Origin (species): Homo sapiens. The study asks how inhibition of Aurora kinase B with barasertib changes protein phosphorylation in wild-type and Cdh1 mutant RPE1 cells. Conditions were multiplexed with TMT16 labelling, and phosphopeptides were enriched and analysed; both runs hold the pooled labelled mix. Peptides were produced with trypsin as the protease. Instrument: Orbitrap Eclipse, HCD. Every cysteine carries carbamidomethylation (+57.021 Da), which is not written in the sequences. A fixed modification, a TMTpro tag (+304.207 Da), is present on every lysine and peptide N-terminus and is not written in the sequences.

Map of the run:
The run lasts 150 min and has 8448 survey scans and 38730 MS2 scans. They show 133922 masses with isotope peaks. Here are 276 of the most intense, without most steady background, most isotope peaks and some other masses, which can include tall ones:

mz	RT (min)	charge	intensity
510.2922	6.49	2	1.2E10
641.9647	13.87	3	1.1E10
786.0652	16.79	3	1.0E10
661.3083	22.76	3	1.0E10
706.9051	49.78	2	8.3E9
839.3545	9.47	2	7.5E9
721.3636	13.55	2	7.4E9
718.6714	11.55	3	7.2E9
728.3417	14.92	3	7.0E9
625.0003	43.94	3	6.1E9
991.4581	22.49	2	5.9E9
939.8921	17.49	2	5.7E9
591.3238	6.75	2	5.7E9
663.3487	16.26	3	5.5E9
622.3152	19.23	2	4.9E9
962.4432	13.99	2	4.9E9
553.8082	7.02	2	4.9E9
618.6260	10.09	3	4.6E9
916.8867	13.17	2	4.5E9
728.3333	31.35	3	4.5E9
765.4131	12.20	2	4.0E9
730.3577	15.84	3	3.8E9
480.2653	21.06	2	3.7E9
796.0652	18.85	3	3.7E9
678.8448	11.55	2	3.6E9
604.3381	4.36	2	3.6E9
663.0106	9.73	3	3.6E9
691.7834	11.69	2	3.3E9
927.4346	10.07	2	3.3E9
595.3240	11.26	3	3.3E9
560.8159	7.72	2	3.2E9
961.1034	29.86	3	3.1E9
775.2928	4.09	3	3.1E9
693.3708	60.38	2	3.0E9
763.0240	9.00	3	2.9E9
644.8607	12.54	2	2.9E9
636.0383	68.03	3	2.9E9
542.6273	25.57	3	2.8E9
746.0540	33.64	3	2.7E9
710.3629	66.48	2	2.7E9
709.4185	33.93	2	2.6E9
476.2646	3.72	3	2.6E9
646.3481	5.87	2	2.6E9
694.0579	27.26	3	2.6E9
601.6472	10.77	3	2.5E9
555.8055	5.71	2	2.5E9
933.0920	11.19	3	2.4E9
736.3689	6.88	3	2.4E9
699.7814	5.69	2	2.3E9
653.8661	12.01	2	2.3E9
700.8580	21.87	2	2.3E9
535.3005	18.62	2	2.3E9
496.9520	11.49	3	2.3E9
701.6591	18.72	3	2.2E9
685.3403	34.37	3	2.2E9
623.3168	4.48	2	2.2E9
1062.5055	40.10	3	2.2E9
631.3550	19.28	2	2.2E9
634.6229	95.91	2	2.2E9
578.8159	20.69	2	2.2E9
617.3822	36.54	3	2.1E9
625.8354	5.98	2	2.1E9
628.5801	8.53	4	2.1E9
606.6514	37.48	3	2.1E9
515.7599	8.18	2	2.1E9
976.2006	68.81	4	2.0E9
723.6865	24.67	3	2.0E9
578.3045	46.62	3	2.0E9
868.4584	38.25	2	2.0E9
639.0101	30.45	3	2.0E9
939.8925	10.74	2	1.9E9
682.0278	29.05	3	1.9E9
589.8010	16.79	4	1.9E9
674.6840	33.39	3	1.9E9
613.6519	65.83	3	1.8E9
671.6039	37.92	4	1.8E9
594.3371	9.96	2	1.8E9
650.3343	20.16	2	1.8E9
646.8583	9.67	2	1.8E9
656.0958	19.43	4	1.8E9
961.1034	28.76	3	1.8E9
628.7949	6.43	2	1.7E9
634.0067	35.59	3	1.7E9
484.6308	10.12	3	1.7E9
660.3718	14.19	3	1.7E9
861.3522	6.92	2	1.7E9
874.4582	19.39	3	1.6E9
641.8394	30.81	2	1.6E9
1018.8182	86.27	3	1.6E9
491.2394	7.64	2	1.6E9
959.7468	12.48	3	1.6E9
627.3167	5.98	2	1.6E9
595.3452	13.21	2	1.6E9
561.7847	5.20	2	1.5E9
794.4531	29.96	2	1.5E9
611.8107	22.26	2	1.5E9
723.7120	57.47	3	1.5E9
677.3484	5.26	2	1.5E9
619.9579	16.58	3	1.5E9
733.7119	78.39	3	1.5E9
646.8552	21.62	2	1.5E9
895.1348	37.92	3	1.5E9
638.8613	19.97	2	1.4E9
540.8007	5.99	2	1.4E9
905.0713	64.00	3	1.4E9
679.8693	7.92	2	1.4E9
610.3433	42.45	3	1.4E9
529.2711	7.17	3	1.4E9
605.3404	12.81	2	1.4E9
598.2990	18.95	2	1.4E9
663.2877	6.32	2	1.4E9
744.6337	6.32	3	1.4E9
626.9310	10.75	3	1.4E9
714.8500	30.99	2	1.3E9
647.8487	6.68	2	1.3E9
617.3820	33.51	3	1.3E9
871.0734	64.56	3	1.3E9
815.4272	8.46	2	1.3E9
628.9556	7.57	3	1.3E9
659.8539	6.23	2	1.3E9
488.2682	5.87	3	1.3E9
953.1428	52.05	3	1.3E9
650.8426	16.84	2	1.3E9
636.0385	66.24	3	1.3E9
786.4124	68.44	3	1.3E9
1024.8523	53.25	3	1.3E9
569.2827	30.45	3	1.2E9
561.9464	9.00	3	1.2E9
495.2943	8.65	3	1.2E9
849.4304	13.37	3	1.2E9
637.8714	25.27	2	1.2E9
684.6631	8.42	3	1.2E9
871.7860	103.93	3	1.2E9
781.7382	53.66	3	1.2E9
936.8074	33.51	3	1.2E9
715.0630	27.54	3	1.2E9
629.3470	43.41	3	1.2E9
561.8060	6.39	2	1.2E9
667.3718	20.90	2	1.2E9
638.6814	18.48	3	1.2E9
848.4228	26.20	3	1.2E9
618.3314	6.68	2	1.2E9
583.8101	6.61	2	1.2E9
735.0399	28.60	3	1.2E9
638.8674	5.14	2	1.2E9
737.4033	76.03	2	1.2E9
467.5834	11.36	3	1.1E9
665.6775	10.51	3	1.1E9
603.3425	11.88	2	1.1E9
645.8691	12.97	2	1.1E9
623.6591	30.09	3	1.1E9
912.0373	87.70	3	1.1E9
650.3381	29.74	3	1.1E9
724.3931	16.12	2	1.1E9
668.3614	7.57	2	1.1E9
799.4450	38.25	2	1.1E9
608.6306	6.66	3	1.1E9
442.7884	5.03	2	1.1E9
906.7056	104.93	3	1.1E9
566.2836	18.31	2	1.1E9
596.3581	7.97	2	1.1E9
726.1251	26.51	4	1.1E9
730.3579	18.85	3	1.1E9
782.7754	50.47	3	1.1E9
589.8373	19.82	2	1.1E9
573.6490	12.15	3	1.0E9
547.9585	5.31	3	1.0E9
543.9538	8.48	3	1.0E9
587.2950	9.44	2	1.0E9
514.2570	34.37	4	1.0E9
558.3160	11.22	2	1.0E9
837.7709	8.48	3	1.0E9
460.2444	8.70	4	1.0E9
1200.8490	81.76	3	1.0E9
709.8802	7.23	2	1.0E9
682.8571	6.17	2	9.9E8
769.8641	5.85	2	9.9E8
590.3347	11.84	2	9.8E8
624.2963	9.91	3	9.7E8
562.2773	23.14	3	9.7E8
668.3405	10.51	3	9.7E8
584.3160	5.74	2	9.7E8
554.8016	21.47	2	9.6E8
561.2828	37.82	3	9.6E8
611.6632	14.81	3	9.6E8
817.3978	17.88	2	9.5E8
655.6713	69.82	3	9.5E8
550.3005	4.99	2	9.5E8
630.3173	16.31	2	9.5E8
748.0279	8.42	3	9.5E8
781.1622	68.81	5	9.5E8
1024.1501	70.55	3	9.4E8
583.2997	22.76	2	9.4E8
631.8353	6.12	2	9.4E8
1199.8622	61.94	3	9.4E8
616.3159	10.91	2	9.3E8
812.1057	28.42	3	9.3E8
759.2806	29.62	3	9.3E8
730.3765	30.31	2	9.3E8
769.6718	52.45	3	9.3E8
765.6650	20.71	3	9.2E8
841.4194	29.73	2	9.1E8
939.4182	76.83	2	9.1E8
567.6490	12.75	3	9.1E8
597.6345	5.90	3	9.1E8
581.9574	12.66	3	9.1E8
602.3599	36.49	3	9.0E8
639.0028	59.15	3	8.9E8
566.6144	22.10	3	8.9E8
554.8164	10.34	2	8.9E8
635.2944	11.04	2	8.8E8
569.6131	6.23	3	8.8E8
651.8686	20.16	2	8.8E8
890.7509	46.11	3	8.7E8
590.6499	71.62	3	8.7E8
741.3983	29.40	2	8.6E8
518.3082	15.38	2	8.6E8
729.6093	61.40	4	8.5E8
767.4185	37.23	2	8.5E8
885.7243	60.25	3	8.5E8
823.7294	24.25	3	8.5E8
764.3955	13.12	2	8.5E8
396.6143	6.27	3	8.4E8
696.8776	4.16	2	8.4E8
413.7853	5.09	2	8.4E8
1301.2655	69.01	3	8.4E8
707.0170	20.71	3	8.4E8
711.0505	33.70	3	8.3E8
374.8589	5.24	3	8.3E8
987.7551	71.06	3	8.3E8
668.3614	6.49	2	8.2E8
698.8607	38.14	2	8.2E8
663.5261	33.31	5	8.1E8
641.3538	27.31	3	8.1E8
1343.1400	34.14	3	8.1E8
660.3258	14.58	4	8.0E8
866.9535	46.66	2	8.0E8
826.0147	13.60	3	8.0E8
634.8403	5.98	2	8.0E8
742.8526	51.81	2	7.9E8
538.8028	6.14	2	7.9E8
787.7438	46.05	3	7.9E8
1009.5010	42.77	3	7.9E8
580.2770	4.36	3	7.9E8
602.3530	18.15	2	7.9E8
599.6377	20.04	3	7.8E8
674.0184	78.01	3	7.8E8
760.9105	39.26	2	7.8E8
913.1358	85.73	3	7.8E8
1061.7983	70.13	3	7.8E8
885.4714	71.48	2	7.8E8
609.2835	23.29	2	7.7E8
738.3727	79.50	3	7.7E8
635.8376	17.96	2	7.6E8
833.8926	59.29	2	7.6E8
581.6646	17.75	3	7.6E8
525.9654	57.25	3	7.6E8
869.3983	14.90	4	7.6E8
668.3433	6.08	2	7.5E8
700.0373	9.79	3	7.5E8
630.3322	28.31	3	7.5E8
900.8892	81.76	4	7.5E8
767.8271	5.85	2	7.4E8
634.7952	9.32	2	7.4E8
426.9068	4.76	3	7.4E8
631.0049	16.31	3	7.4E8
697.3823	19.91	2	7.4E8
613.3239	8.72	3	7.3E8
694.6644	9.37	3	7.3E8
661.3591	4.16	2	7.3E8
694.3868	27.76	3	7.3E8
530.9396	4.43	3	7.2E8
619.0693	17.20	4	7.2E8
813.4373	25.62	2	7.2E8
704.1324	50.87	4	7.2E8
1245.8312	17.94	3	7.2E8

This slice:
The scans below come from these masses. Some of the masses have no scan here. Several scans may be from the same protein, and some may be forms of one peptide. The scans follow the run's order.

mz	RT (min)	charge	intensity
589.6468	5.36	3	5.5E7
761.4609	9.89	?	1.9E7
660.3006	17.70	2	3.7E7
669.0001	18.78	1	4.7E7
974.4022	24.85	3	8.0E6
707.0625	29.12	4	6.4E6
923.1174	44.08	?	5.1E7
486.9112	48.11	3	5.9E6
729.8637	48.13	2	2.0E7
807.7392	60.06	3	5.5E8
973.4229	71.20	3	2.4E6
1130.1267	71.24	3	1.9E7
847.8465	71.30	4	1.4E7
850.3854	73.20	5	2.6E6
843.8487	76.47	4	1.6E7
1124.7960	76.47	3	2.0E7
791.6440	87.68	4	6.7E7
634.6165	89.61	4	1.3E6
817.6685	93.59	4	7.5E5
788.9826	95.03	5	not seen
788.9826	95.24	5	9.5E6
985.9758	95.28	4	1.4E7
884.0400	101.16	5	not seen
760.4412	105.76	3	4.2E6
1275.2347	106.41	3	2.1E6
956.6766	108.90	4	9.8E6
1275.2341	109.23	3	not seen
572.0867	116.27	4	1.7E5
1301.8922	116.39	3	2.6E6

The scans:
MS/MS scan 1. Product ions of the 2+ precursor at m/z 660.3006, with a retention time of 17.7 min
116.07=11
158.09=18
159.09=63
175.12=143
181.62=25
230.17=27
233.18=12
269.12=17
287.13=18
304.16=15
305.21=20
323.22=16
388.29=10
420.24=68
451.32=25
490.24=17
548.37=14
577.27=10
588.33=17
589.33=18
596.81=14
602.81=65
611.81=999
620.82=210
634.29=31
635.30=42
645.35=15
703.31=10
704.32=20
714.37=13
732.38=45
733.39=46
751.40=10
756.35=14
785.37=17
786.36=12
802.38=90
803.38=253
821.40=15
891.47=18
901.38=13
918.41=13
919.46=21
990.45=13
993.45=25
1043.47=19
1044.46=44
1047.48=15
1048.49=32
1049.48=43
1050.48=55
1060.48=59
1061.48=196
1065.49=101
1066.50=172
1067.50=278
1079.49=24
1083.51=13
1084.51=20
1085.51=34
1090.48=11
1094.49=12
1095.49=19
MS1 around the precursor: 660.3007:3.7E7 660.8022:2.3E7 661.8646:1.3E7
Fragment matches: 158.09 -> y1-NH3, 159.09 -> immonium W, 175.12 -> y1, 287.13 -> y2-NH3, 304.16 -> y2, 305.21 -> intact tag, 420.24 -> b1, 490.24 -> y3, 577.27 -> y4, 588.33 -> b3-H3PO4, 634.29 -> y5, 645.35 -> b4-H3PO4, 703.31 -> y6-H3PO4, 732.38 -> b5-H3PO4, 802.38 -> y7-H3PO4
Candidates, best first: {"DVS(ph)GSWER": "probable"}
From: Reticulophagy regulator 3 (RETREG3, Q86VR2)

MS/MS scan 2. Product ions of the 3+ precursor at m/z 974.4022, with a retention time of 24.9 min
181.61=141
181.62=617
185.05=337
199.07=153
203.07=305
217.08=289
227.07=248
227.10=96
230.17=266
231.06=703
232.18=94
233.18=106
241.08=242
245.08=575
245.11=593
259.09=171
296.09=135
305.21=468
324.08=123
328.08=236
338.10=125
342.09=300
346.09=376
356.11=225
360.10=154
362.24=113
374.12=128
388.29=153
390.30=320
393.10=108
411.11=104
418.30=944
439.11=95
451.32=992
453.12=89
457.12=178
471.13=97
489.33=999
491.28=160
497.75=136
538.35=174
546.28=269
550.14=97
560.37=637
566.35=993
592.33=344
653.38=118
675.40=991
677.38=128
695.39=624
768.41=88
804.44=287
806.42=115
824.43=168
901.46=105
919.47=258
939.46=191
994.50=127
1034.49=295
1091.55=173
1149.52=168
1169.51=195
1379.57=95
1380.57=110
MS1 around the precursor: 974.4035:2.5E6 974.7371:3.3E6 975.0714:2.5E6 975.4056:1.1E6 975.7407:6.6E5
Fragment matches: 305.21 -> intact tag, 362.24 -> b1, 451.32 -> y1, 497.75 -> y6²⁺, 538.35 -> y2, 546.28 -> y7²⁺, 653.38 -> y3, 768.41 -> y4, 994.50 -> y6, 1091.55 -> y7
Candidates, best first: {"GS(ph)S(ph)EQAESDNM(ox)DVPPEDDSK": "possible", "GSS(ph)EQAES(ph)DNM(ox)DVPPEDDSK": "unlikely", "GS(ph)SEQAES(ph)DNM(ox)DVPPEDDSK": "unlikely"}
These differ only in where the modification sits.
From: Interleukin enhancer-binding factor 3 (ILF3, Q12906)

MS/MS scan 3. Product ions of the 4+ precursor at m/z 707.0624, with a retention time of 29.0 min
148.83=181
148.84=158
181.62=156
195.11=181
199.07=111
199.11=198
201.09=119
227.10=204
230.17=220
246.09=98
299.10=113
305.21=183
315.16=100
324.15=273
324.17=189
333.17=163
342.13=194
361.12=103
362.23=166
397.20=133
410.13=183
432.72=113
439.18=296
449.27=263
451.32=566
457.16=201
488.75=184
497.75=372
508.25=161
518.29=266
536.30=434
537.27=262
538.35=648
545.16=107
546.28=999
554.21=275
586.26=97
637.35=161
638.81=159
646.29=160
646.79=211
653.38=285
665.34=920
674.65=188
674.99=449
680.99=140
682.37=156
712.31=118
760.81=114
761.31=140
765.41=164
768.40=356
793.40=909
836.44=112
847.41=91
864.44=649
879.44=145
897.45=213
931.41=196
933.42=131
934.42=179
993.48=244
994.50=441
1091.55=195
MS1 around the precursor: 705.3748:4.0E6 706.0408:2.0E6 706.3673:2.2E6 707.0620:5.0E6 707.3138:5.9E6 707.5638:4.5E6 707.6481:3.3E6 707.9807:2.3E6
Fragment matches: 195.11 -> PP internal, 199.11 -> PE-CO internal, 201.09 -> AE internal, 227.10 -> PE internal, 246.09 -> NM internal, 305.21 -> intact tag, 324.15 -> PPE internal, 342.13 -> PED internal, 361.12 -> DNM internal, 362.23 -> b1, 439.18 -> PPED internal, 449.27 -> b2, 451.32 -> y1, 457.16 -> PEDD internal, 488.75 -> y6-H2O²⁺, 497.75 -> y6²⁺, 518.29 -> b3-H2O, 536.30 -> b3, 537.27 -> y7-H2O²⁺, 538.35 -> y2, 546.28 -> y7²⁺, 554.21 -> PPEDD internal, 637.35 -> a4, 653.38 -> y3, 665.34 -> b4, 765.41 -> a5, 768.40 -> y4, 793.40 -> b5, 836.44 -> a6, 847.41 -> b6-NH3, 864.44 -> b6, 879.44 -> y5-H2O, 897.45 -> y5, 993.48 -> b7, 994.50 -> y6, 1091.55 -> y7
Candidates, best first: {"GSSEQAES(ph)DNMDVPPEDDSK": "confident"}
From: Interleukin enhancer-binding factor 3 (ILF3, Q12906)

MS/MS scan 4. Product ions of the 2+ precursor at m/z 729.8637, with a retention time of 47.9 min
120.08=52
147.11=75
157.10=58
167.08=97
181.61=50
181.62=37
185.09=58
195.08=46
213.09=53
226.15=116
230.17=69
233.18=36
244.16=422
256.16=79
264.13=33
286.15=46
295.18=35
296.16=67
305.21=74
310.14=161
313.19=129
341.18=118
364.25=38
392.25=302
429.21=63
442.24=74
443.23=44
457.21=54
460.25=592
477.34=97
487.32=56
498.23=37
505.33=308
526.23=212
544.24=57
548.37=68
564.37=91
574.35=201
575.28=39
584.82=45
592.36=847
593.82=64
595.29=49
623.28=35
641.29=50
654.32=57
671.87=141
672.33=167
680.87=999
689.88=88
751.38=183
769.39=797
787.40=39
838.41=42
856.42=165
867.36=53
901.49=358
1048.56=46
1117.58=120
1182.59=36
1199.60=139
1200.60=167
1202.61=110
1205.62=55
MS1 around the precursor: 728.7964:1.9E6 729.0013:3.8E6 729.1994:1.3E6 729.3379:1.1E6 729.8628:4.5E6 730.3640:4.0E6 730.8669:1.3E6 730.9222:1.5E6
Fragment matches: 286.15 -> y2-NH3, 305.21 -> intact tag, 364.25 -> a1, 392.25 -> b1, 477.34 -> a2, 487.32 -> b2-H2O, 505.33 -> b2, 574.35 -> b3-H3PO4, 593.82 -> b8-H3PO4²⁺, 654.32 -> b3-H2O, 672.33 -> b3, 680.87 -> precursor-H3PO4²⁺, 751.38 -> b4-H2O, 769.39 -> b4, 787.40 -> y6, 856.42 -> y7-H3PO4
Candidates, best first: {"SLS(ph)PCRAQR": "probable"}
From: Keratin, type II cytoskeletal 78 (KRT78, Q8N1N4) (or a close relative), a common contaminant

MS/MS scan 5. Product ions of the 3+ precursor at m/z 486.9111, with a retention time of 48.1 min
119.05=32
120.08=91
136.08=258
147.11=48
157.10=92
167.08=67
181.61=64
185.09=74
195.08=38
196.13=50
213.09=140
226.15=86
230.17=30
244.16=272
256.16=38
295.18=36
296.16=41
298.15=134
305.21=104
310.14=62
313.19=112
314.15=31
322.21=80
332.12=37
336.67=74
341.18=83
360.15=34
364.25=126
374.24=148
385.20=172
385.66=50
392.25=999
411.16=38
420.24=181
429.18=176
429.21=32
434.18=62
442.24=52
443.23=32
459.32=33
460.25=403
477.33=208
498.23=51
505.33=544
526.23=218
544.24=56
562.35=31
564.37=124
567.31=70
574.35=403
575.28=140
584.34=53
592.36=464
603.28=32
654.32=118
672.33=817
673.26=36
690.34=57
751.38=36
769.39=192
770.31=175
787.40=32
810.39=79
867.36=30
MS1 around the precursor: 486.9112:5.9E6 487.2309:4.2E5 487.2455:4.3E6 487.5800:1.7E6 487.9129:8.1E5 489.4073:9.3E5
Same neutral mass as scan 4, in a different charge state and at about the same time. Shared peaks include scan 4's b1, b2, b3, b4 and y6.
Fragment matches: 305.21 -> intact tag, 364.25 -> a1, 392.25 -> b1, 477.33 -> a2, 505.33 -> b2, 574.35 -> b3-H3PO4, 654.32 -> b3-H2O, 672.33 -> b3, 690.34 -> y5, 751.38 -> b4-H2O, 769.39 -> b4, 787.40 -> y6
Candidates, best first: {"SLS(ph)PCRAQR": "probable"}
From: Keratin, type II cytoskeletal 78 (KRT78, Q8N1N4) (or a close relative), a common contaminant

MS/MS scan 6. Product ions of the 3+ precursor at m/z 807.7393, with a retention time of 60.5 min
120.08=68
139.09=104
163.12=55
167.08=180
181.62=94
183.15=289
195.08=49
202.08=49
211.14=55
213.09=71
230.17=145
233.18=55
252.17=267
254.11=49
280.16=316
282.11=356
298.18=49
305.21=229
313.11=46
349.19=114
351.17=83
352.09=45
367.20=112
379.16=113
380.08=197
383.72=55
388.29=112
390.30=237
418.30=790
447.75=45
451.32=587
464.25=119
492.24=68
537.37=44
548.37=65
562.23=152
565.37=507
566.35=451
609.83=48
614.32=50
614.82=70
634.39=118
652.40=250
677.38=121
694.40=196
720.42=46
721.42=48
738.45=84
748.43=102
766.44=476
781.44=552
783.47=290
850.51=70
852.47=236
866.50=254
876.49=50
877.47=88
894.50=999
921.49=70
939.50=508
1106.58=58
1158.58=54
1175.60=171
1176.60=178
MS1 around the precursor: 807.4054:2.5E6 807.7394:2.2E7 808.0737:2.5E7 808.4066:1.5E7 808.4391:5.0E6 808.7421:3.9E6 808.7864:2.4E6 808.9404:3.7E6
Fragment matches: nothing assigned
Candidates, best first: no reliable match

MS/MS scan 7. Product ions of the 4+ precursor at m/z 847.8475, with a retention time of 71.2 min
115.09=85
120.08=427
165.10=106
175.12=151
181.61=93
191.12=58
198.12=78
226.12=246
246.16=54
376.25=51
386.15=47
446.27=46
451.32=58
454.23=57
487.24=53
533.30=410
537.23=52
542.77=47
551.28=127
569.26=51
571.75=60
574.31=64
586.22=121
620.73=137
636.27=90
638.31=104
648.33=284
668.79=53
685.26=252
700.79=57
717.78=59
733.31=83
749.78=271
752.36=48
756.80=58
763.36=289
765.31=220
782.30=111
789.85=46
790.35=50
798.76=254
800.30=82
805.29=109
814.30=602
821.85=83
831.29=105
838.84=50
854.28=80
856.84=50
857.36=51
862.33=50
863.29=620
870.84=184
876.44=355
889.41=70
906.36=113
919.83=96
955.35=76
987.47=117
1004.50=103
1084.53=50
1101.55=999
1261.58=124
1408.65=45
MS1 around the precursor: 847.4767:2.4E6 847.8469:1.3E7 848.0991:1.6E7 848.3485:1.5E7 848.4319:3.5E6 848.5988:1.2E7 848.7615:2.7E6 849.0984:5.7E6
Fragment matches: 120.08 -> immonium F, 175.12 -> y1, 198.12 -> PQ-CO internal, 226.12 -> PQ internal, 246.16 -> y2, 376.25 -> b1, 386.15 -> CPQ internal, 446.27 -> y4, 454.23 -> PQLD internal, 533.30 -> y5, 537.23 -> b7-H3PO4²⁺, 542.77 -> y10-NH3²⁺, 551.28 -> y10²⁺, 569.26 -> PQLDD internal, 574.31 -> b3-CH4SO, 586.22 -> b7²⁺, 620.73 -> b8-H3PO4²⁺, 638.31 -> b3, 648.33 -> y6, 685.26 -> b9-H3PO4²⁺, 749.78 -> b10-H3PO4²⁺, 752.36 -> b4, 763.36 -> y7, 798.76 -> b10²⁺, 814.30 -> b11-H3PO4²⁺, 854.28 -> b11-H2O²⁺, 863.29 -> b11²⁺, 870.84 -> b12-H3PO4²⁺, 876.44 -> y8, 889.41 -> b5, 906.36 -> b13-H3PO4²⁺, 919.83 -> b12²⁺, 955.35 -> b13²⁺, 987.47 -> y9-NH3, 1004.50 -> y9, 1084.53 -> y10-NH3, 1101.55 -> y10, 1261.58 -> y11, 1408.65 -> y12
Candidates, best first: {"AM(ox)DNHS(ph)DS(ph)EEELAAFCPQLDDSTVAR": "confident"}
From: Reticulophagy regulator 3 (RETREG3, Q86VR2)

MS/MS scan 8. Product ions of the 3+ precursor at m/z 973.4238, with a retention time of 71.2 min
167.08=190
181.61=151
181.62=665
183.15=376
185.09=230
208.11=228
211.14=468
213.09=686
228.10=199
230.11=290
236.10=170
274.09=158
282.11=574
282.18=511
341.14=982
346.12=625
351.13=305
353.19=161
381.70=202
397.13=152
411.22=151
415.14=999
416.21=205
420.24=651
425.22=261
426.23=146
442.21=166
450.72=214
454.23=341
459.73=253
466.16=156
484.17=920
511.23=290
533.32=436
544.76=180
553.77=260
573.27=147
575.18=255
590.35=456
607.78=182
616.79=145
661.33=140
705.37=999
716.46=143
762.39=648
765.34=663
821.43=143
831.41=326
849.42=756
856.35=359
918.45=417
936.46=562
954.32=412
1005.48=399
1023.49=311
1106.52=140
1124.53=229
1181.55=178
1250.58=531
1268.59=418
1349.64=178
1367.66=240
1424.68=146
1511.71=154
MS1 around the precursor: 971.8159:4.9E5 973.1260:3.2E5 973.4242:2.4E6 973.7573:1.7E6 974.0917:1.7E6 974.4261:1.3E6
Fragment matches: 167.08 -> SP-H2O internal, 183.15 -> LP-CO internal, 185.09 -> SP internal, 211.14 -> LP internal, 213.09 -> PD internal, 282.18 -> PLA internal, 341.14 -> PDQ internal, 346.12 -> y3, 415.14 -> y4-H3PO4, 420.24 -> b1, 442.21 -> PLAC internal, 454.23 -> PDQL internal, 533.32 -> b2, 575.18 -> y5-H3PO4, 590.35 -> b3, 705.37 -> b4, 762.39 -> b5, 821.43 -> a6, 831.41 -> b6-H2O, 849.42 -> b6, 856.35 -> y8-H3PO4, 918.45 -> b7-H2O, 936.46 -> b7, 954.32 -> y8, 1005.48 -> b8-H2O, 1023.49 -> b8, 1106.52 -> b9-H2O, 1124.53 -> b9, 1181.55 -> b10, 1250.58 -> b11-H2O, 1268.59 -> b11, 1349.64 -> b12-H2O, 1367.66 -> b12, 1424.68 -> b13, 1511.71 -> b14
Candidates, best first: {"DLGDGSSSTGSVGSPDQLPLACS(ph)PDD": "confident"}
From: Coiled-coil domain-containing protein 85B (CCDC85B, Q15834)

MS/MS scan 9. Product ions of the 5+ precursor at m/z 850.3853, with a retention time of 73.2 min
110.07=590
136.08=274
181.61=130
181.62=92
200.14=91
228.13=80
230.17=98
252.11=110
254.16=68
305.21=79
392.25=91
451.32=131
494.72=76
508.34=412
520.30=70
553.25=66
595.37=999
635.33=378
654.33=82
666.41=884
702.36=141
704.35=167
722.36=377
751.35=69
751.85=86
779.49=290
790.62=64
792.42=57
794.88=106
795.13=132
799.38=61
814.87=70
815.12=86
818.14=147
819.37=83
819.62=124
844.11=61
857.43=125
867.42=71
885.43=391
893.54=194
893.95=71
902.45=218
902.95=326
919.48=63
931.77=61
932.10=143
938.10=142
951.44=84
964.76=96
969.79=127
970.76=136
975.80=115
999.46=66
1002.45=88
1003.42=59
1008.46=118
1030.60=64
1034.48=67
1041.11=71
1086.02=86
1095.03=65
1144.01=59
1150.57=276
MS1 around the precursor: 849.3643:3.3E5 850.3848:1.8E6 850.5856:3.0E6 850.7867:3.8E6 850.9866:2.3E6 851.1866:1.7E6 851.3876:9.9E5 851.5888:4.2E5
Fragment matches: 110.07 -> immonium H, 136.08 -> immonium Y, 200.14 -> NI-CO internal, 228.13 -> NI internal, 252.11 -> HN internal, 254.16 -> PR internal, 305.21 -> intact tag, 392.25 -> b1, 451.32 -> y1, 508.34 -> y2, 520.30 -> b2, 595.37 -> y3, 635.33 -> b3, 666.41 -> y4, 702.36 -> b10-H3PO4²⁺, 704.35 -> b4-H2O, 722.36 -> b4, 751.35 -> b10²⁺, 751.85 -> b10²⁺ M+1, 779.49 -> y5, 857.43 -> a5, 867.42 -> b5-H2O, 885.43 -> b5, 893.54 -> y6, 951.44 -> b14-H3PO4²⁺, 1030.60 -> y7, 1150.57 -> b8-H3PO4
Candidates, best first: {"SQDSYPVS(ph)PRPFSS(ph)PSMS(ph)PSHGMNIHNLASGK": "possible", "SQDSYPVS(ph)PRPFSS(ph)PSMSPS(ph)HGMNIHNLASGK": "unlikely", "SQDSYPVS(ph)PRPFSS(ph)PS(ph)MSPSHGMNIHNLASGK": "unlikely", "SQDSYPVS(ph)PRPFS(ph)SPSMS(ph)PSHGMNIHNLASGK": "unlikely"}
These differ only in where the modification sits.
From: Ran-binding protein 9 (RANBP9, Q96S59), if the peptide is right

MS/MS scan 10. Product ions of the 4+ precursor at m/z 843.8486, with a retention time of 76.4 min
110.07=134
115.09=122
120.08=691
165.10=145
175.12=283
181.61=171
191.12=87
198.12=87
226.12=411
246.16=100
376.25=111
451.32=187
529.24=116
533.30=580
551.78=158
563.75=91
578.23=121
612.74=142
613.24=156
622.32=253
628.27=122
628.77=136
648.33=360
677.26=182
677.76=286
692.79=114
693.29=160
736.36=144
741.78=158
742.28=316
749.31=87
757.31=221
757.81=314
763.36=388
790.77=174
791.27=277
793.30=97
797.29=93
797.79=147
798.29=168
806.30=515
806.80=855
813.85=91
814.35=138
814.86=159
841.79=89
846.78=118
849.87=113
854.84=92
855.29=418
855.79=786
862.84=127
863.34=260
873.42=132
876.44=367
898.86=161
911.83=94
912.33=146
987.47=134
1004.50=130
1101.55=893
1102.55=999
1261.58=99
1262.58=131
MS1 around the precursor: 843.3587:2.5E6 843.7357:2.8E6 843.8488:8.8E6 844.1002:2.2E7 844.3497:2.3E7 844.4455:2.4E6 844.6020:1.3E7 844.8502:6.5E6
Relative to scan 7, this peptide measures about 16.00 Da lighter. Recurring here: scan 7's y2, y5, y6, y7, y8, y9, y10 and y11. Moved by the same mass, divided by the ion's charge: scan 7's b3 to 622.32, b4 to 736.36, b5 to 873.42, b7²⁺ to 578.23, b10²⁺ to 790.77.
Fragment matches: 110.07 -> immonium H, 120.08 -> immonium F, 175.12 -> y1, 198.12 -> PQ-CO internal, 226.12 -> PQ internal, 246.16 -> y2, 376.25 -> b1, 529.24 -> b7-H3PO4²⁺, 533.30 -> y5, 578.23 -> b7²⁺, 612.74 -> b8-H3PO4²⁺, 613.24 -> b8-H3PO4²⁺ M+1, 622.32 -> b3, 648.33 -> y6, 677.26 -> b9-H3PO4²⁺, 677.76 -> b9-H3PO4²⁺ M+1, 736.36 -> b4, 741.78 -> b10-H3PO4²⁺, 763.36 -> y7, 790.77 -> b10²⁺, 791.27 -> b10²⁺ M+1, 806.30 -> b11-H3PO4²⁺, 806.80 -> b11-H3PO4²⁺ M+1, 846.78 -> b11-NH3²⁺, 855.29 -> b11²⁺, 855.79 -> b11²⁺ M+1, 862.84 -> b12-H3PO4²⁺, 863.34 -> b12-H3PO4²⁺ M+1, 873.42 -> b5, 876.44 -> y8, 911.83 -> b12²⁺, 912.33 -> b12²⁺ M+1, 987.47 -> y9-NH3, 1004.50 -> y9, 1101.55 -> y10, 1102.55 -> y10 M+1, 1261.58 -> y11, 1262.58 -> y11 M+1
Candidates, best first: {"AMDNHS(ph)DS(ph)EEELAAFCPQLDDSTVAR": "confident"}
From: Reticulophagy regulator 3 (RETREG3, Q86VR2)

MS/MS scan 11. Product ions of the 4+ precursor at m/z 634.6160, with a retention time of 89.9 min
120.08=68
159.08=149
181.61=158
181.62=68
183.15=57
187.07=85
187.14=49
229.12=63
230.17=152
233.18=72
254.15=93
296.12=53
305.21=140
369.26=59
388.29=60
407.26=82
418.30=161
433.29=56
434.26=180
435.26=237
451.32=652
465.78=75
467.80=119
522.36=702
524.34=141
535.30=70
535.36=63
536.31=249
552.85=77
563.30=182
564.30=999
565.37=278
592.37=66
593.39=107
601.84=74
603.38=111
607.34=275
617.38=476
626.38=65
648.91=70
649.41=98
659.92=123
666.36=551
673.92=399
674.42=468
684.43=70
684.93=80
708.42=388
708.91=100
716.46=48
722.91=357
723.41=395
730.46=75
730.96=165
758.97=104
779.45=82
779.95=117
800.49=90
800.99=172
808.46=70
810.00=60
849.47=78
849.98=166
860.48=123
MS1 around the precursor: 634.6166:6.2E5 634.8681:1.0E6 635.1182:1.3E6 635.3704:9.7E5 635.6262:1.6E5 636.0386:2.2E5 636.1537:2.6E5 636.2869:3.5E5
Fragment matches: 120.08 -> immonium F, 305.21 -> intact tag, 418.30 -> b1, 451.32 -> y1, 565.37 -> b2, 592.37 -> y5²⁺, 648.91 -> y6²⁺, 649.41 -> y6²⁺ M+1, 684.43 -> y7²⁺, 684.93 -> y7²⁺ M+1, 860.48 -> b5-H3PO4
Candidates, best first: {"LFPDT(ph)PLALDANKK": "probable"}
From: Interleukin enhancer-binding factor 3 (ILF3, Q12906)

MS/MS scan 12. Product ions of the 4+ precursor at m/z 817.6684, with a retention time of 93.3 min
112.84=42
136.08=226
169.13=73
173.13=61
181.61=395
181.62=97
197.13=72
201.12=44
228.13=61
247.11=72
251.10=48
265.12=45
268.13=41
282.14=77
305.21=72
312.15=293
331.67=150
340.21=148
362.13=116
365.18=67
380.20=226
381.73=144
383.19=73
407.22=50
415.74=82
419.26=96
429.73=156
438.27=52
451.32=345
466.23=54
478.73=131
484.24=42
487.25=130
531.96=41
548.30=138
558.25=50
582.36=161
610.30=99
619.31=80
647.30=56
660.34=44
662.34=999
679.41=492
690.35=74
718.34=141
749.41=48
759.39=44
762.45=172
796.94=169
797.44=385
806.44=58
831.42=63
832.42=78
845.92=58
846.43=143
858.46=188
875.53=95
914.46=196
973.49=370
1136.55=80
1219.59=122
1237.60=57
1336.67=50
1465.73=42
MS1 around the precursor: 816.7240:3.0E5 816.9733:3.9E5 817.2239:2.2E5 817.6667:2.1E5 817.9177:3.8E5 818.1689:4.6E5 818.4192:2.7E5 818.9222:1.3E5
Fragment matches: 136.08 -> immonium Y, 169.13 -> PV-CO internal, 173.13 -> TV-CO internal, 197.13 -> PV internal, 201.12 -> TV internal, 228.13 -> VQ internal, 247.11 -> YT-H2O internal, 265.12 -> YT internal, 282.14 -> PPS internal, 305.21 -> intact tag, 312.15 -> PVD internal, 340.21 -> y3²⁺, 381.73 -> y4-H3PO4²⁺, 383.19 -> PPST internal, 419.26 -> b1, 438.27 -> y5-H3PO4²⁺, 451.32 -> y1, 484.24 -> PPSTT internal, 548.30 -> b2, 582.36 -> y2, 647.30 -> PPSTTY internal, 662.34 -> b3, 679.41 -> y3, 759.39 -> b4, 762.45 -> y4-H3PO4, 796.94 -> y12-H3PO4²⁺, 845.92 -> y12²⁺, 858.46 -> b5, 875.53 -> y5-H3PO4, 973.49 -> b6, 1136.55 -> b7, 1219.59 -> b8-H2O, 1237.60 -> b8, 1336.67 -> b9
Candidates, best first: {"NENPVDYTVQIPPSTTYAIT(ph)PMK": "confident"}
From: Interleukin enhancer-binding factor 3 (ILF3, Q12906)

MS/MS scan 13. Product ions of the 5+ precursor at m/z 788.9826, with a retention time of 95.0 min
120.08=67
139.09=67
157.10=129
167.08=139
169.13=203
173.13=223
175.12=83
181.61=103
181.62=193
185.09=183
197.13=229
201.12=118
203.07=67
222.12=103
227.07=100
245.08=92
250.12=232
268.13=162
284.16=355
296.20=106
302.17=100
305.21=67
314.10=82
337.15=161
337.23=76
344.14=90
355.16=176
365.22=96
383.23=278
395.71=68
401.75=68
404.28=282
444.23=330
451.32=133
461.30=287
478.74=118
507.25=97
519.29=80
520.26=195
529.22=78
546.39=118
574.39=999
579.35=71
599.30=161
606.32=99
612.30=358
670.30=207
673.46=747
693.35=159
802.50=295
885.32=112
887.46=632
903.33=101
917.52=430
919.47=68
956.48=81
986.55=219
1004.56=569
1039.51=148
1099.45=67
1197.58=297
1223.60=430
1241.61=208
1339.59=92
Fragment matches: 157.10 -> SP-CO internal, 167.08 -> SP-H2O internal, 169.13 -> PV-CO internal, 173.13 -> SL-CO internal, 175.12 -> y1, 185.09 -> SP internal, 197.13 -> PV internal, 201.12 -> SL internal, 203.07 -> DS internal, 227.07 -> ED-H2O internal, 245.08 -> ED internal, 284.16 -> SPV internal, 296.20 -> PVV internal, 302.17 -> SLT internal, 305.21 -> intact tag, 344.14 -> VED internal, 383.23 -> SPVV internal, 395.71 -> y8²⁺, 404.28 -> b1, 444.23 -> y9²⁺, 461.30 -> b2, 478.74 -> y10-H3PO4²⁺, 519.29 -> y5, 529.22 -> PSTAGD internal, 546.39 -> a3, 574.39 -> b3, 606.32 -> y6, 670.30 -> y13²⁺, 673.46 -> b4, 693.35 -> y7, 802.50 -> b5, 887.46 -> y9, 917.52 -> b6, 956.48 -> y10-H3PO4, 986.55 -> b7-H2O, 1004.56 -> b7, 1241.61 -> y13-H3PO4, 1339.59 -> y13
Candidates, best first: {"VGLVEDSPSTAGDGDDSPVVSLTVPSTS(ph)PPSSSGLSR": "probable"}
From: Phosphofurin acidic cluster sorting protein 1 (PACS1, Q6VY07)

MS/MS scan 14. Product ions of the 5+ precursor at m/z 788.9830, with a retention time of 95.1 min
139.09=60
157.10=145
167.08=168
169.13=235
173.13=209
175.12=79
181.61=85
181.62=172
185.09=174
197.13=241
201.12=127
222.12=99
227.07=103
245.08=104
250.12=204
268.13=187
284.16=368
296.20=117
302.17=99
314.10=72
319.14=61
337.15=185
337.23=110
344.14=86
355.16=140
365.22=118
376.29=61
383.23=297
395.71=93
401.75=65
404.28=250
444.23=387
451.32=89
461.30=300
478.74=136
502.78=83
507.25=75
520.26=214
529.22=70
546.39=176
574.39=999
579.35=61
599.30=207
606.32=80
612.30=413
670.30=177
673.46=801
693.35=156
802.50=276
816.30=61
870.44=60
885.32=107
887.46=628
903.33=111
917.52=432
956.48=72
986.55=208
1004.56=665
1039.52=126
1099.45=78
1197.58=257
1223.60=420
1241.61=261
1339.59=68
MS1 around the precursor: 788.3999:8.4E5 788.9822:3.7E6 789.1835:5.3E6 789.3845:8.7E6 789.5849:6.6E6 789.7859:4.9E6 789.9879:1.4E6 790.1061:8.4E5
The same precursor as scan 13 and at about the same time. Shared peaks include that scan's y1, y6, y7, y8²⁺, y9, y9²⁺, y13 and y13²⁺.
Fragment matches: 157.10 -> SP-CO internal, 167.08 -> SP-H2O internal, 169.13 -> PV-CO internal, 173.13 -> SL-CO internal, 175.12 -> y1, 185.09 -> SP internal, 197.13 -> PV internal, 201.12 -> SL internal, 227.07 -> ED-H2O internal, 245.08 -> ED internal, 284.16 -> SPV internal, 296.20 -> PVV internal, 302.17 -> SLT internal, 344.14 -> VED internal, 376.29 -> a1, 383.23 -> SPVV internal, 395.71 -> y8²⁺, 404.28 -> b1, 444.23 -> y9²⁺, 461.30 -> b2, 478.74 -> y10-H3PO4²⁺, 529.22 -> PSTAGD internal, 546.39 -> a3, 574.39 -> b3, 606.32 -> y6, 670.30 -> y13²⁺, 673.46 -> b4, 693.35 -> y7, 802.50 -> b5, 870.44 -> y9-NH3, 887.46 -> y9, 917.52 -> b6, 956.48 -> y10-H3PO4, 986.55 -> b7-H2O, 1004.56 -> b7, 1241.61 -> y13-H3PO4, 1339.59 -> y13
Candidates, best first: {"VGLVEDSPSTAGDGDDSPVVSLTVPSTS(ph)PPSSSGLSR": "probable"}
From: Phosphofurin acidic cluster sorting protein 1 (PACS1, Q6VY07)

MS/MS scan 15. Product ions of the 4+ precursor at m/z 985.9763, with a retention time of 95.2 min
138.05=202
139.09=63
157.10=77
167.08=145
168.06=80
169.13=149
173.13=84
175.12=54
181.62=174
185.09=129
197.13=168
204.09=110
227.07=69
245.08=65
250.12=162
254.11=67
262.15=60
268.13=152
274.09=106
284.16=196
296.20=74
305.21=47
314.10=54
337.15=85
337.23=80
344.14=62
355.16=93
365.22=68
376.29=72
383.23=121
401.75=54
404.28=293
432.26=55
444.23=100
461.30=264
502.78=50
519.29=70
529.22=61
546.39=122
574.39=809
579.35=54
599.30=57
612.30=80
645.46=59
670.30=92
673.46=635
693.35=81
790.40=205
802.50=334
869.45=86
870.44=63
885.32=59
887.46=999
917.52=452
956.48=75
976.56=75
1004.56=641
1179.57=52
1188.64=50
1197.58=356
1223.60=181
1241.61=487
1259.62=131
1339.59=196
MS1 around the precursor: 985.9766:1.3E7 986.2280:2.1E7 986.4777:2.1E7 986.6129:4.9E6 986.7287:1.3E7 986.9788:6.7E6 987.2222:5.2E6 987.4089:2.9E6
Same neutral mass as scan 13, in a different charge state and at about the same time. Recurring here: scan 13's b7, y1, y5, y7, y9, y9²⁺, y13 and y13²⁺.
Fragment matches: 157.10 -> SP-CO internal, 167.08 -> SP-H2O internal, 169.13 -> PV-CO internal, 175.12 -> y1, 185.09 -> SP internal, 197.13 -> PV internal, 227.07 -> ED-H2O internal, 245.08 -> ED internal, 262.15 -> y2, 284.16 -> SPV internal, 296.20 -> PVV internal, 305.21 -> intact tag, 344.14 -> VED internal, 376.29 -> a1, 383.23 -> SPVV internal, 404.28 -> b1, 432.26 -> y4, 444.23 -> y9²⁺, 461.30 -> b2, 519.29 -> y5, 529.22 -> PSTAGD internal, 546.39 -> a3, 574.39 -> b3, 645.46 -> a4, 670.30 -> y13²⁺, 673.46 -> b4, 693.35 -> y7, 790.40 -> y8, 802.50 -> b5, 869.45 -> y9-H2O, 870.44 -> y9-NH3, 887.46 -> y9, 917.52 -> b6, 956.48 -> y10-H3PO4, 976.56 -> a7, 1004.56 -> b7, 1188.64 -> b9, 1241.61 -> y13-H3PO4, 1339.59 -> y13
Candidates, best first: {"VGLVEDSPSTAGDGDDSPVVSLTVPSTS(ph)PPSSSGLSR": "probable"}
From: Phosphofurin acidic cluster sorting protein 1 (PACS1, Q6VY07)

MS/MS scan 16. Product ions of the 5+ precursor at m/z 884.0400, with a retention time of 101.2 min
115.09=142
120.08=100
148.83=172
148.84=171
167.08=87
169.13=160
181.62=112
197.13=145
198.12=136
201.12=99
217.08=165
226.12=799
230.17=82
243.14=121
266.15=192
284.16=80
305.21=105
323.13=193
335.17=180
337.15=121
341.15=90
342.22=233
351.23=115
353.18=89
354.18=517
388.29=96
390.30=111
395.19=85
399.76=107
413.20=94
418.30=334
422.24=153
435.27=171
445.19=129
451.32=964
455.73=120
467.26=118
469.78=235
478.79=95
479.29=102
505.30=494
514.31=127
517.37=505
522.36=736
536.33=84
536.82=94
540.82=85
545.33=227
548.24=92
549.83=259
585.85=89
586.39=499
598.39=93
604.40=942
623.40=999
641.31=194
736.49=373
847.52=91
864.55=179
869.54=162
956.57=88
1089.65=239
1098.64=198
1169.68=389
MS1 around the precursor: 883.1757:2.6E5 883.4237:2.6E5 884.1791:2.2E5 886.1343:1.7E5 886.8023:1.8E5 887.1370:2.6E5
Fragment matches: 169.13 -> PV-CO internal, 197.13 -> PV internal, 198.12 -> PQ-CO internal, 201.12 -> LS internal, 217.08 -> SE internal, 226.12 -> PQ internal, 266.15 -> PPA internal, 284.16 -> VSP internal, 305.21 -> intact tag, 353.18 -> SPPA internal, 354.18 -> PQQ internal, 390.30 -> a1, 413.20 -> PVSE internal, 418.30 -> b1, 422.24 -> PQPV internal, 445.19 -> SELD internal, 451.32 -> y1, 467.26 -> PQQL internal, 517.37 -> b2, 522.36 -> y2, 536.33 -> y7-H2O²⁺, 536.82 -> y7-NH3²⁺, 545.33 -> y7²⁺, 586.39 -> b3-H2O, 604.40 -> b3, 623.40 -> y3, 641.31 -> PVSELD internal, 736.49 -> y4, 847.52 -> y5-NH3, 864.55 -> y5, 869.54 -> b6, 956.57 -> b7, 1089.65 -> y7, 1098.64 -> b9, 1169.68 -> b10
Candidates, best first: {"LVSPPASAAASS(ph)PSSS(ph)PSPQPVSELDLSSEPQQLTAK": "unlikely", "LVSPPASAAASS(ph)PSSSPS(ph)PQPVSELDLSSEPQQLTAK": "unlikely", "LVSPPASAAASSPSSS(ph)PS(ph)PQPVSELDLSSEPQQLTAK": "unlikely"}
These differ only in where the modification sits.
From: Isoform 2 of Protein LSM14 homolog B (LSM14B, Q9BX40-2) (or a close relative), if the peptide is right

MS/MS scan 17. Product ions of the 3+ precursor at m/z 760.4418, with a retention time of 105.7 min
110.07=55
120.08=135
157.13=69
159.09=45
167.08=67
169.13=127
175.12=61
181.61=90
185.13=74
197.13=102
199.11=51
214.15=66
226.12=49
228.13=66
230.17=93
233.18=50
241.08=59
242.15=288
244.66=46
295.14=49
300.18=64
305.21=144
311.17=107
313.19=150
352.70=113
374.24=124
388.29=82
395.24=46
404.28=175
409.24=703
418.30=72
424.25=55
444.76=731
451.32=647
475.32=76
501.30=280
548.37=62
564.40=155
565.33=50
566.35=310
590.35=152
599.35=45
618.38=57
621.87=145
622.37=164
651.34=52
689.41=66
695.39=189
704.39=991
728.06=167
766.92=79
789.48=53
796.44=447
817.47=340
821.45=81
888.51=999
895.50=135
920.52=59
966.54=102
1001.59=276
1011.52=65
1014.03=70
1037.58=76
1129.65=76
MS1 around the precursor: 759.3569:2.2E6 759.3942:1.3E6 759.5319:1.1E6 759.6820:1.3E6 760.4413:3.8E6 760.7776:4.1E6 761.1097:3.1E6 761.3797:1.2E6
Fragment matches: 157.13 -> LA-CO internal, 185.13 -> LA internal, 214.15 -> IQ-CO internal, 228.13 -> NL internal, 242.15 -> IQ internal, 305.21 -> intact tag, 313.19 -> AIQ internal, 404.28 -> b1, 451.32 -> y1, 475.32 -> b2, 566.35 -> y2, 590.35 -> b3, 695.39 -> y3, 704.39 -> b4, 789.48 -> a5, 796.44 -> y4, 817.47 -> b5, 888.51 -> b6, 895.50 -> y5, 966.54 -> y6, 1001.59 -> b7, 1037.58 -> y7, 1129.65 -> b8
Candidates, best first: {"VADNLAIQLAAVTEDK": "confident"}
From: Interleukin enhancer-binding factor 3 (ILF3, Q12906)

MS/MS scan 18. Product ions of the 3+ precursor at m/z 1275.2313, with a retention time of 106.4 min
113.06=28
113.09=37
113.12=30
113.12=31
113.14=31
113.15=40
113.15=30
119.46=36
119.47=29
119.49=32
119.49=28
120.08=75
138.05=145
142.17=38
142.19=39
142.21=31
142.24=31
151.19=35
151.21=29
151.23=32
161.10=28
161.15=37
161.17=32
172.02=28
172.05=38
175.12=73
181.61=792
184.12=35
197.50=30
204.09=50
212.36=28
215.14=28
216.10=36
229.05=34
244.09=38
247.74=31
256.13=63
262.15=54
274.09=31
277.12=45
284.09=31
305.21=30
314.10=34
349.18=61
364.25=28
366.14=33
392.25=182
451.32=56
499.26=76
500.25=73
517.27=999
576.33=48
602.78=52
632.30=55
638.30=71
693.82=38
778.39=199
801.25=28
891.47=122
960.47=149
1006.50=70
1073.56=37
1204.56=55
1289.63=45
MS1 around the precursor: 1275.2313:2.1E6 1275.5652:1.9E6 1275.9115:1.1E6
Fragment matches: 120.08 -> immonium F, 175.12 -> y1, 216.10 -> QS internal, 244.09 -> DQ internal, 256.13 -> PAS internal, 262.15 -> y2, 277.12 -> FE internal, 305.21 -> intact tag, 349.18 -> y3, 364.25 -> a1, 392.25 -> b1, 499.26 -> y5-H2O, 500.25 -> y5-NH3, 517.27 -> y5, 576.33 -> b3, 632.30 -> y6, 778.39 -> b5, 891.47 -> b6, 960.47 -> y9, 1006.50 -> b7, 1073.56 -> y10, 1204.56 -> b9-H3PO4, 1289.63 -> y12
Candidates, best first: {"SPSSDLDT(ph)DAEGDDFELLDQSELSQLDPASSR": "probable"}
From: Reticulophagy regulator 3 (RETREG3, Q86VR2)

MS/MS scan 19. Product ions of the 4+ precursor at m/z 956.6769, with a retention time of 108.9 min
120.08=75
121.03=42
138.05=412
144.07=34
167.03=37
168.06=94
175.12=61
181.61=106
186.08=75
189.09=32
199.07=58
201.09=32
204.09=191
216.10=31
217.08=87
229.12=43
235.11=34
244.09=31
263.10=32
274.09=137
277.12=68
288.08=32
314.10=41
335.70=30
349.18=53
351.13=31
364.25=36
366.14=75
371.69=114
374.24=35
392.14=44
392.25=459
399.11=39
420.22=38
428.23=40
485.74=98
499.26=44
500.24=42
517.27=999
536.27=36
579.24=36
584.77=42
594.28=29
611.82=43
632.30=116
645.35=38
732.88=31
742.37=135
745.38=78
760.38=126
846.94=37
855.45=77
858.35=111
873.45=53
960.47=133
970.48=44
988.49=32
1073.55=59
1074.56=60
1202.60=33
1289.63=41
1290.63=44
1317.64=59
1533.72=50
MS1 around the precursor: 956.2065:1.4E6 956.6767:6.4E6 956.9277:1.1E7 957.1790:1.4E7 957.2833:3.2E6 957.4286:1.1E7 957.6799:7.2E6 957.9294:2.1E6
Same neutral mass as scan 18, in a different charge state, but 2 min later. A modification may sit on another residue here, which would move the fragments between the two sites. Shared peaks include that scan's b1, y1, y3, y5, y6, y9, y10 and y12.
Fragment matches: 120.08 -> immonium F, 175.12 -> y1, 189.09 -> DT-CO internal, 199.07 -> DT-H2O internal, 201.09 -> AE internal, 216.10 -> QS internal, 217.08 -> DT internal, 229.12 -> DL internal, 235.11 -> DF-CO internal, 244.09 -> DQ internal, 263.10 -> DF internal, 277.12 -> FE internal, 288.08 -> GDD internal, 349.18 -> y3, 364.25 -> a1, 392.14 -> DFE internal, 392.25 -> b1, 420.22 -> y4, 499.26 -> y5-H2O, 500.24 -> y5-NH3, 517.27 -> y5, 632.30 -> y6, 645.35 -> b4-H3PO4, 745.38 -> y7, 760.38 -> b5-H3PO4, 858.35 -> b5, 960.47 -> y9, 988.49 -> b7-H3PO4, 1073.55 -> y10, 1074.56 -> y10 M+1, 1202.60 -> y11, 1289.63 -> y12, 1290.63 -> y12 M+1
Candidates, best first: {"SPS(ph)SDLDTDAEGDDFELLDQSELSQLDPASSR": "possible", "SPSS(ph)DLDTDAEGDDFELLDQSELSQLDPASSR": "unlikely"}
These differ only in where the modification sits.
From: Reticulophagy regulator 3 (RETREG3, Q86VR2)

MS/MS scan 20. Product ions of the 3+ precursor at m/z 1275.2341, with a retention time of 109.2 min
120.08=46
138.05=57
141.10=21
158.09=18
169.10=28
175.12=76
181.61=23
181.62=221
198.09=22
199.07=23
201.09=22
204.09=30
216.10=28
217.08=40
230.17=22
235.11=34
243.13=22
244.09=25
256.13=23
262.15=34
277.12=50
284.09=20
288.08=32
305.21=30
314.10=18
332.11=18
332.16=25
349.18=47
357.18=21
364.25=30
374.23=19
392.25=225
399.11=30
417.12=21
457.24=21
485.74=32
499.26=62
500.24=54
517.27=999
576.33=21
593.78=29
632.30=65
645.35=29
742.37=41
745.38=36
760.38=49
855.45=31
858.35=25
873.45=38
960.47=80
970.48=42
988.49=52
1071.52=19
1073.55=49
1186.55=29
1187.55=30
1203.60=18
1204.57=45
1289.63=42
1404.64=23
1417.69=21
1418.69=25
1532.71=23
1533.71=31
The same precursor as scan 18, but 3 min later. A modification may sit on another residue here, which would move the fragments between the two sites. Shared peaks include that scan's y1, y2, y3, y5, y6, y9, y10 and y12.
Fragment matches: 120.08 -> immonium F, 141.10 -> PA-CO internal, 158.09 -> y1-NH3, 169.10 -> PA internal, 175.12 -> y1, 198.09 -> QS-H2O internal, 199.07 -> DT-H2O internal, 201.09 -> AE internal, 216.10 -> QS internal, 217.08 -> DT internal, 243.13 -> EL internal, 244.09 -> DQ internal, 256.13 -> PAS internal, 262.15 -> y2, 277.12 -> FE internal, 288.08 -> GDD internal, 305.21 -> intact tag, 314.10 -> DTD-H2O internal, 332.11 -> DTD internal, 332.16 -> y3-NH3, 349.18 -> y3, 357.18 -> LDQ internal, 364.25 -> a1, 392.25 -> b1, 417.12 -> EGDD internal, 499.26 -> y5-H2O, 500.24 -> y5-NH3, 517.27 -> y5, 576.33 -> b3, 632.30 -> y6, 645.35 -> b4-H3PO4, 745.38 -> y7, 760.38 -> b5-H3PO4, 858.35 -> b5, 960.47 -> y9, 988.49 -> b7-H3PO4, 1073.55 -> y10, 1204.57 -> b9-H3PO4, 1289.63 -> y12, 1404.64 -> b11-H3PO4, 1417.69 -> y13, 1418.69 -> y13 M+1, 1532.71 -> y14, 1533.71 -> y14 M+1
Candidates, best first: {"SPSS(ph)DLDTDAEGDDFELLDQSELSQLDPASSR": "probable"}
From: Reticulophagy regulator 3 (RETREG3, Q86VR2)

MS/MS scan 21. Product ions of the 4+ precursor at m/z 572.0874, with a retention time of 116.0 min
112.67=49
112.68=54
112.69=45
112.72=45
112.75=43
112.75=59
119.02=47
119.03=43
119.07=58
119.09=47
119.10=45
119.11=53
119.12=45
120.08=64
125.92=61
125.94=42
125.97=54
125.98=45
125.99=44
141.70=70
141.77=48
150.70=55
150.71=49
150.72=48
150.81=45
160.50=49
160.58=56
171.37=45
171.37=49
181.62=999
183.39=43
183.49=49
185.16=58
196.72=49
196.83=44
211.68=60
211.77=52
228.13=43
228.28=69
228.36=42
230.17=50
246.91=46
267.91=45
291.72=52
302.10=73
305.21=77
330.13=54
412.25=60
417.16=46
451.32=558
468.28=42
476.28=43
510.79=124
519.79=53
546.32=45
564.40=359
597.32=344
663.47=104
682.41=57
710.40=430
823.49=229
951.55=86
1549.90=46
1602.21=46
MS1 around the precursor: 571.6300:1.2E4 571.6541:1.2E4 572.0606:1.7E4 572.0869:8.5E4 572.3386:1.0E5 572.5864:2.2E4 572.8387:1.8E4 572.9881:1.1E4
Fragment matches: 302.10 -> DDA internal, 305.21 -> intact tag, 330.13 -> VDD internal, 417.16 -> SVDD internal, 451.32 -> y1, 468.28 -> b1, 564.40 -> y2, 597.32 -> b2, 663.47 -> y3, 682.41 -> a3, 710.40 -> b3, 823.49 -> b4, 951.55 -> b5
Candidates, best first: {"YEILQSVDDAAIVIK": "confident"}
From: Interleukin enhancer-binding factor 3 (ILF3, Q12906)

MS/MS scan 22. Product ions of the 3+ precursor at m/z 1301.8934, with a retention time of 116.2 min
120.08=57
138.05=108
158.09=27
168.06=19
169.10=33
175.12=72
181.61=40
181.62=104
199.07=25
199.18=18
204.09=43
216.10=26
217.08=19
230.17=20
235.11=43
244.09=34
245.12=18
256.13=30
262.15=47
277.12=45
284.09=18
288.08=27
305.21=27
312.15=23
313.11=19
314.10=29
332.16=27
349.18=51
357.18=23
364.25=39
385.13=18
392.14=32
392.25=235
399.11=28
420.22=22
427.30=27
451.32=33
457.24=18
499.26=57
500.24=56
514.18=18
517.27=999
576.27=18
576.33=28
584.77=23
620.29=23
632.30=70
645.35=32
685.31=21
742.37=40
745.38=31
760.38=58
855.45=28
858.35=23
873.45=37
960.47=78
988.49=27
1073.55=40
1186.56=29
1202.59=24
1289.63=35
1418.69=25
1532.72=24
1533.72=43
Relative to scan 20, this peptide measures about 79.98 Da heavier. The peaks in common include that scan's y3, y5, y6, y7, y9, y10, y12 and y14.
Fragment matches: 120.08 -> immonium F, 158.09 -> y1-NH3, 169.10 -> PA internal, 175.12 -> y1, 199.07 -> SE-H2O internal, 216.10 -> QS internal, 217.08 -> SE internal, 244.09 -> DQ internal, 245.12 -> y2-NH3, 256.13 -> PAS internal, 262.15 -> y2, 277.12 -> FE internal, 288.08 -> GDD internal, 305.21 -> intact tag, 332.16 -> y3-NH3, 349.18 -> y3, 357.18 -> LDQ internal, 364.25 -> a1, 392.14 -> DFE internal, 392.25 -> b1, 420.22 -> y4, 499.26 -> y5-H2O, 500.24 -> y5-NH3, 517.27 -> y5, 576.33 -> b3, 632.30 -> y6, 645.35 -> b4-H3PO4, 745.38 -> y7, 760.38 -> b5-H3PO4, 858.35 -> b5, 960.47 -> y9, 988.49 -> b7-H3PO4, 1073.55 -> y10, 1202.59 -> y11, 1289.63 -> y12, 1532.72 -> y14, 1533.72 -> y14 M+1
Candidates, best first: {"SPSS(ph)DLDT(ph)DAEGDDFELLDQSELSQLDPASSR": "probable"}
From: Reticulophagy regulator 3 (RETREG3, Q86VR2)

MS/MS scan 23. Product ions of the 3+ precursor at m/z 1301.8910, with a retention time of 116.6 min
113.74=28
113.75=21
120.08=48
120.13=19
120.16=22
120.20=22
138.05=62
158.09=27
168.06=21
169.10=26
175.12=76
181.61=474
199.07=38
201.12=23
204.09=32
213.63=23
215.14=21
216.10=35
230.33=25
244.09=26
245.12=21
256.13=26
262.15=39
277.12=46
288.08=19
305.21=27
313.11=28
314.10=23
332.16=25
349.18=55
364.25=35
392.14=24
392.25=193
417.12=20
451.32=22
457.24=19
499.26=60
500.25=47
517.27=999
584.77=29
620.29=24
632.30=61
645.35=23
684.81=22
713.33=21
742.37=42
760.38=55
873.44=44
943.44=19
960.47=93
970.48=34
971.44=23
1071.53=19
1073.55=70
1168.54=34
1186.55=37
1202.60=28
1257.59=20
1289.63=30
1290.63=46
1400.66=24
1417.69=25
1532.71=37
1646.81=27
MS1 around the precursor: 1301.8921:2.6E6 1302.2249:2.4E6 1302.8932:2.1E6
The same precursor as scan 22 and at about the same time. Shared peaks include that scan's y3, y5, y6, y9, y10, y11, y12 and y14.
Fragment matches: 120.08 -> immonium F, 158.09 -> y1-NH3, 169.10 -> PA internal, 175.12 -> y1, 201.12 -> LS internal, 216.10 -> QS internal, 244.09 -> DQ internal, 245.12 -> y2-NH3, 256.13 -> PAS internal, 262.15 -> y2, 277.12 -> FE internal, 288.08 -> GDD internal, 305.21 -> intact tag, 332.16 -> y3-NH3, 349.18 -> y3, 364.25 -> a1, 392.14 -> DFE internal, 392.25 -> b1, 417.12 -> EGDD internal, 499.26 -> y5-H2O, 500.25 -> y5-NH3, 517.27 -> y5, 632.30 -> y6, 645.35 -> b4-H3PO4, 760.38 -> b5-H3PO4, 873.44 -> y8, 943.44 -> y9-NH3, 960.47 -> y9, 971.44 -> b6, 1073.55 -> y10, 1202.60 -> y11, 1289.63 -> y12, 1290.63 -> y12 M+1, 1400.66 -> y13-NH3, 1417.69 -> y13, 1532.71 -> y14
Candidates, best first: {"SPSS(ph)DLDT(ph)DAEGDDFELLDQSELSQLDPASSR": "possible", "SPS(ph)SDLDT(ph)DAEGDDFELLDQSELSQLDPASSR": "possible"}
These differ only in where the modification sits.
From: Reticulophagy regulator 3 (RETREG3, Q86VR2)

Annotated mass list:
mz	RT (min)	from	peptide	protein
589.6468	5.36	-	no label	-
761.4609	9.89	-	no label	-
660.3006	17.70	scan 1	DVS(ph)GSWER	RETREG3
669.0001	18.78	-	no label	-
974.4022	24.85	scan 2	GS(ph)S(ph)EQAESDNM(ox)DVPPEDDSK (site uncertain)	ILF3
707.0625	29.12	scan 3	GSSEQAES(ph)DNMDVPPEDDSK	ILF3
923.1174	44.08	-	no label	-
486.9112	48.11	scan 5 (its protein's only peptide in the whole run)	SLS(ph)PCRAQR	KRT78 (or a close relative), a contaminant (rests on one peptide)
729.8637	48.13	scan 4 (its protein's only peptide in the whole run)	SLS(ph)PCRAQR	KRT78 (or a close relative), a contaminant (rests on one peptide)
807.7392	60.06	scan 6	no label	-
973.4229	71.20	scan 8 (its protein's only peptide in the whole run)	DLGDGSSSTGSVGSPDQLPLACS(ph)PDD	CCDC85B (rests on one peptide)
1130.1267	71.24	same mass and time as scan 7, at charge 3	AM(ox)DNHS(ph)DS(ph)EEELAAFCPQLDDSTVAR	RETREG3
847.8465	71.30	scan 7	AM(ox)DNHS(ph)DS(ph)EEELAAFCPQLDDSTVAR	RETREG3
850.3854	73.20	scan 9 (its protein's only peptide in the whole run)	SQDSYPVS(ph)PRPFSS(ph)PSMS(ph)PSHGMNIHNLASGK (only a guess)	RANBP9, if the peptide is right (rests on one peptide)
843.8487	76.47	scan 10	AMDNHS(ph)DS(ph)EEELAAFCPQLDDSTVAR	RETREG3
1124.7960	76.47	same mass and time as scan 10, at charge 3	AMDNHS(ph)DS(ph)EEELAAFCPQLDDSTVAR	RETREG3
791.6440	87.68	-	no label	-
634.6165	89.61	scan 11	LFPDT(ph)PLALDANKK	ILF3
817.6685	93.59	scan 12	NENPVDYTVQIPPSTTYAIT(ph)PMK	ILF3
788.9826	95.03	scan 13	VGLVEDSPSTAGDGDDSPVVSLTVPSTS(ph)PPSSSGLSR	PACS1
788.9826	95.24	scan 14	VGLVEDSPSTAGDGDDSPVVSLTVPSTS(ph)PPSSSGLSR	PACS1
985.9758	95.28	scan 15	VGLVEDSPSTAGDGDDSPVVSLTVPSTS(ph)PPSSSGLSR	PACS1
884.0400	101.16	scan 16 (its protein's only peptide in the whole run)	LVSPPASAAASS(ph)PSSS(ph)PSPQPVSELDLSSEPQQLTAK (only a guess)	LSM14B (or a close relative), if the peptide is right (rests on one peptide)
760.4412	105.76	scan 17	VADNLAIQLAAVTEDK	ILF3
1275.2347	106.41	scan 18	SPSSDLDT(ph)DAEGDDFELLDQSELSQLDPASSR	RETREG3
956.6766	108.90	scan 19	SPS(ph)SDLDTDAEGDDFELLDQSELSQLDPASSR (site uncertain)	RETREG3
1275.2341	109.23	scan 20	SPSS(ph)DLDTDAEGDDFELLDQSELSQLDPASSR	RETREG3
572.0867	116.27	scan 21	YEILQSVDDAAIVIK	ILF3
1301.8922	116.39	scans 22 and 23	SPSS(ph)DLDT(ph)DAEGDDFELLDQSELSQLDPASSR	RETREG3

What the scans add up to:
- Scans 1, 7, 10, 18, 19, 20, 22 and 23: 3 peptides of Reticulophagy regulator 3 (RETREG3, Q86VR2). These scans cover residues 24-31, 253-278 and 433-464 of its 466 residues.
- Scans 2, 3, 11, 12, 17 and 21: 5 peptides of Interleukin enhancer-binding factor 3 (ILF3, Q12906). These scans cover residues 55-74, 128-158, 349-371 and 588-601 of its 894 residues.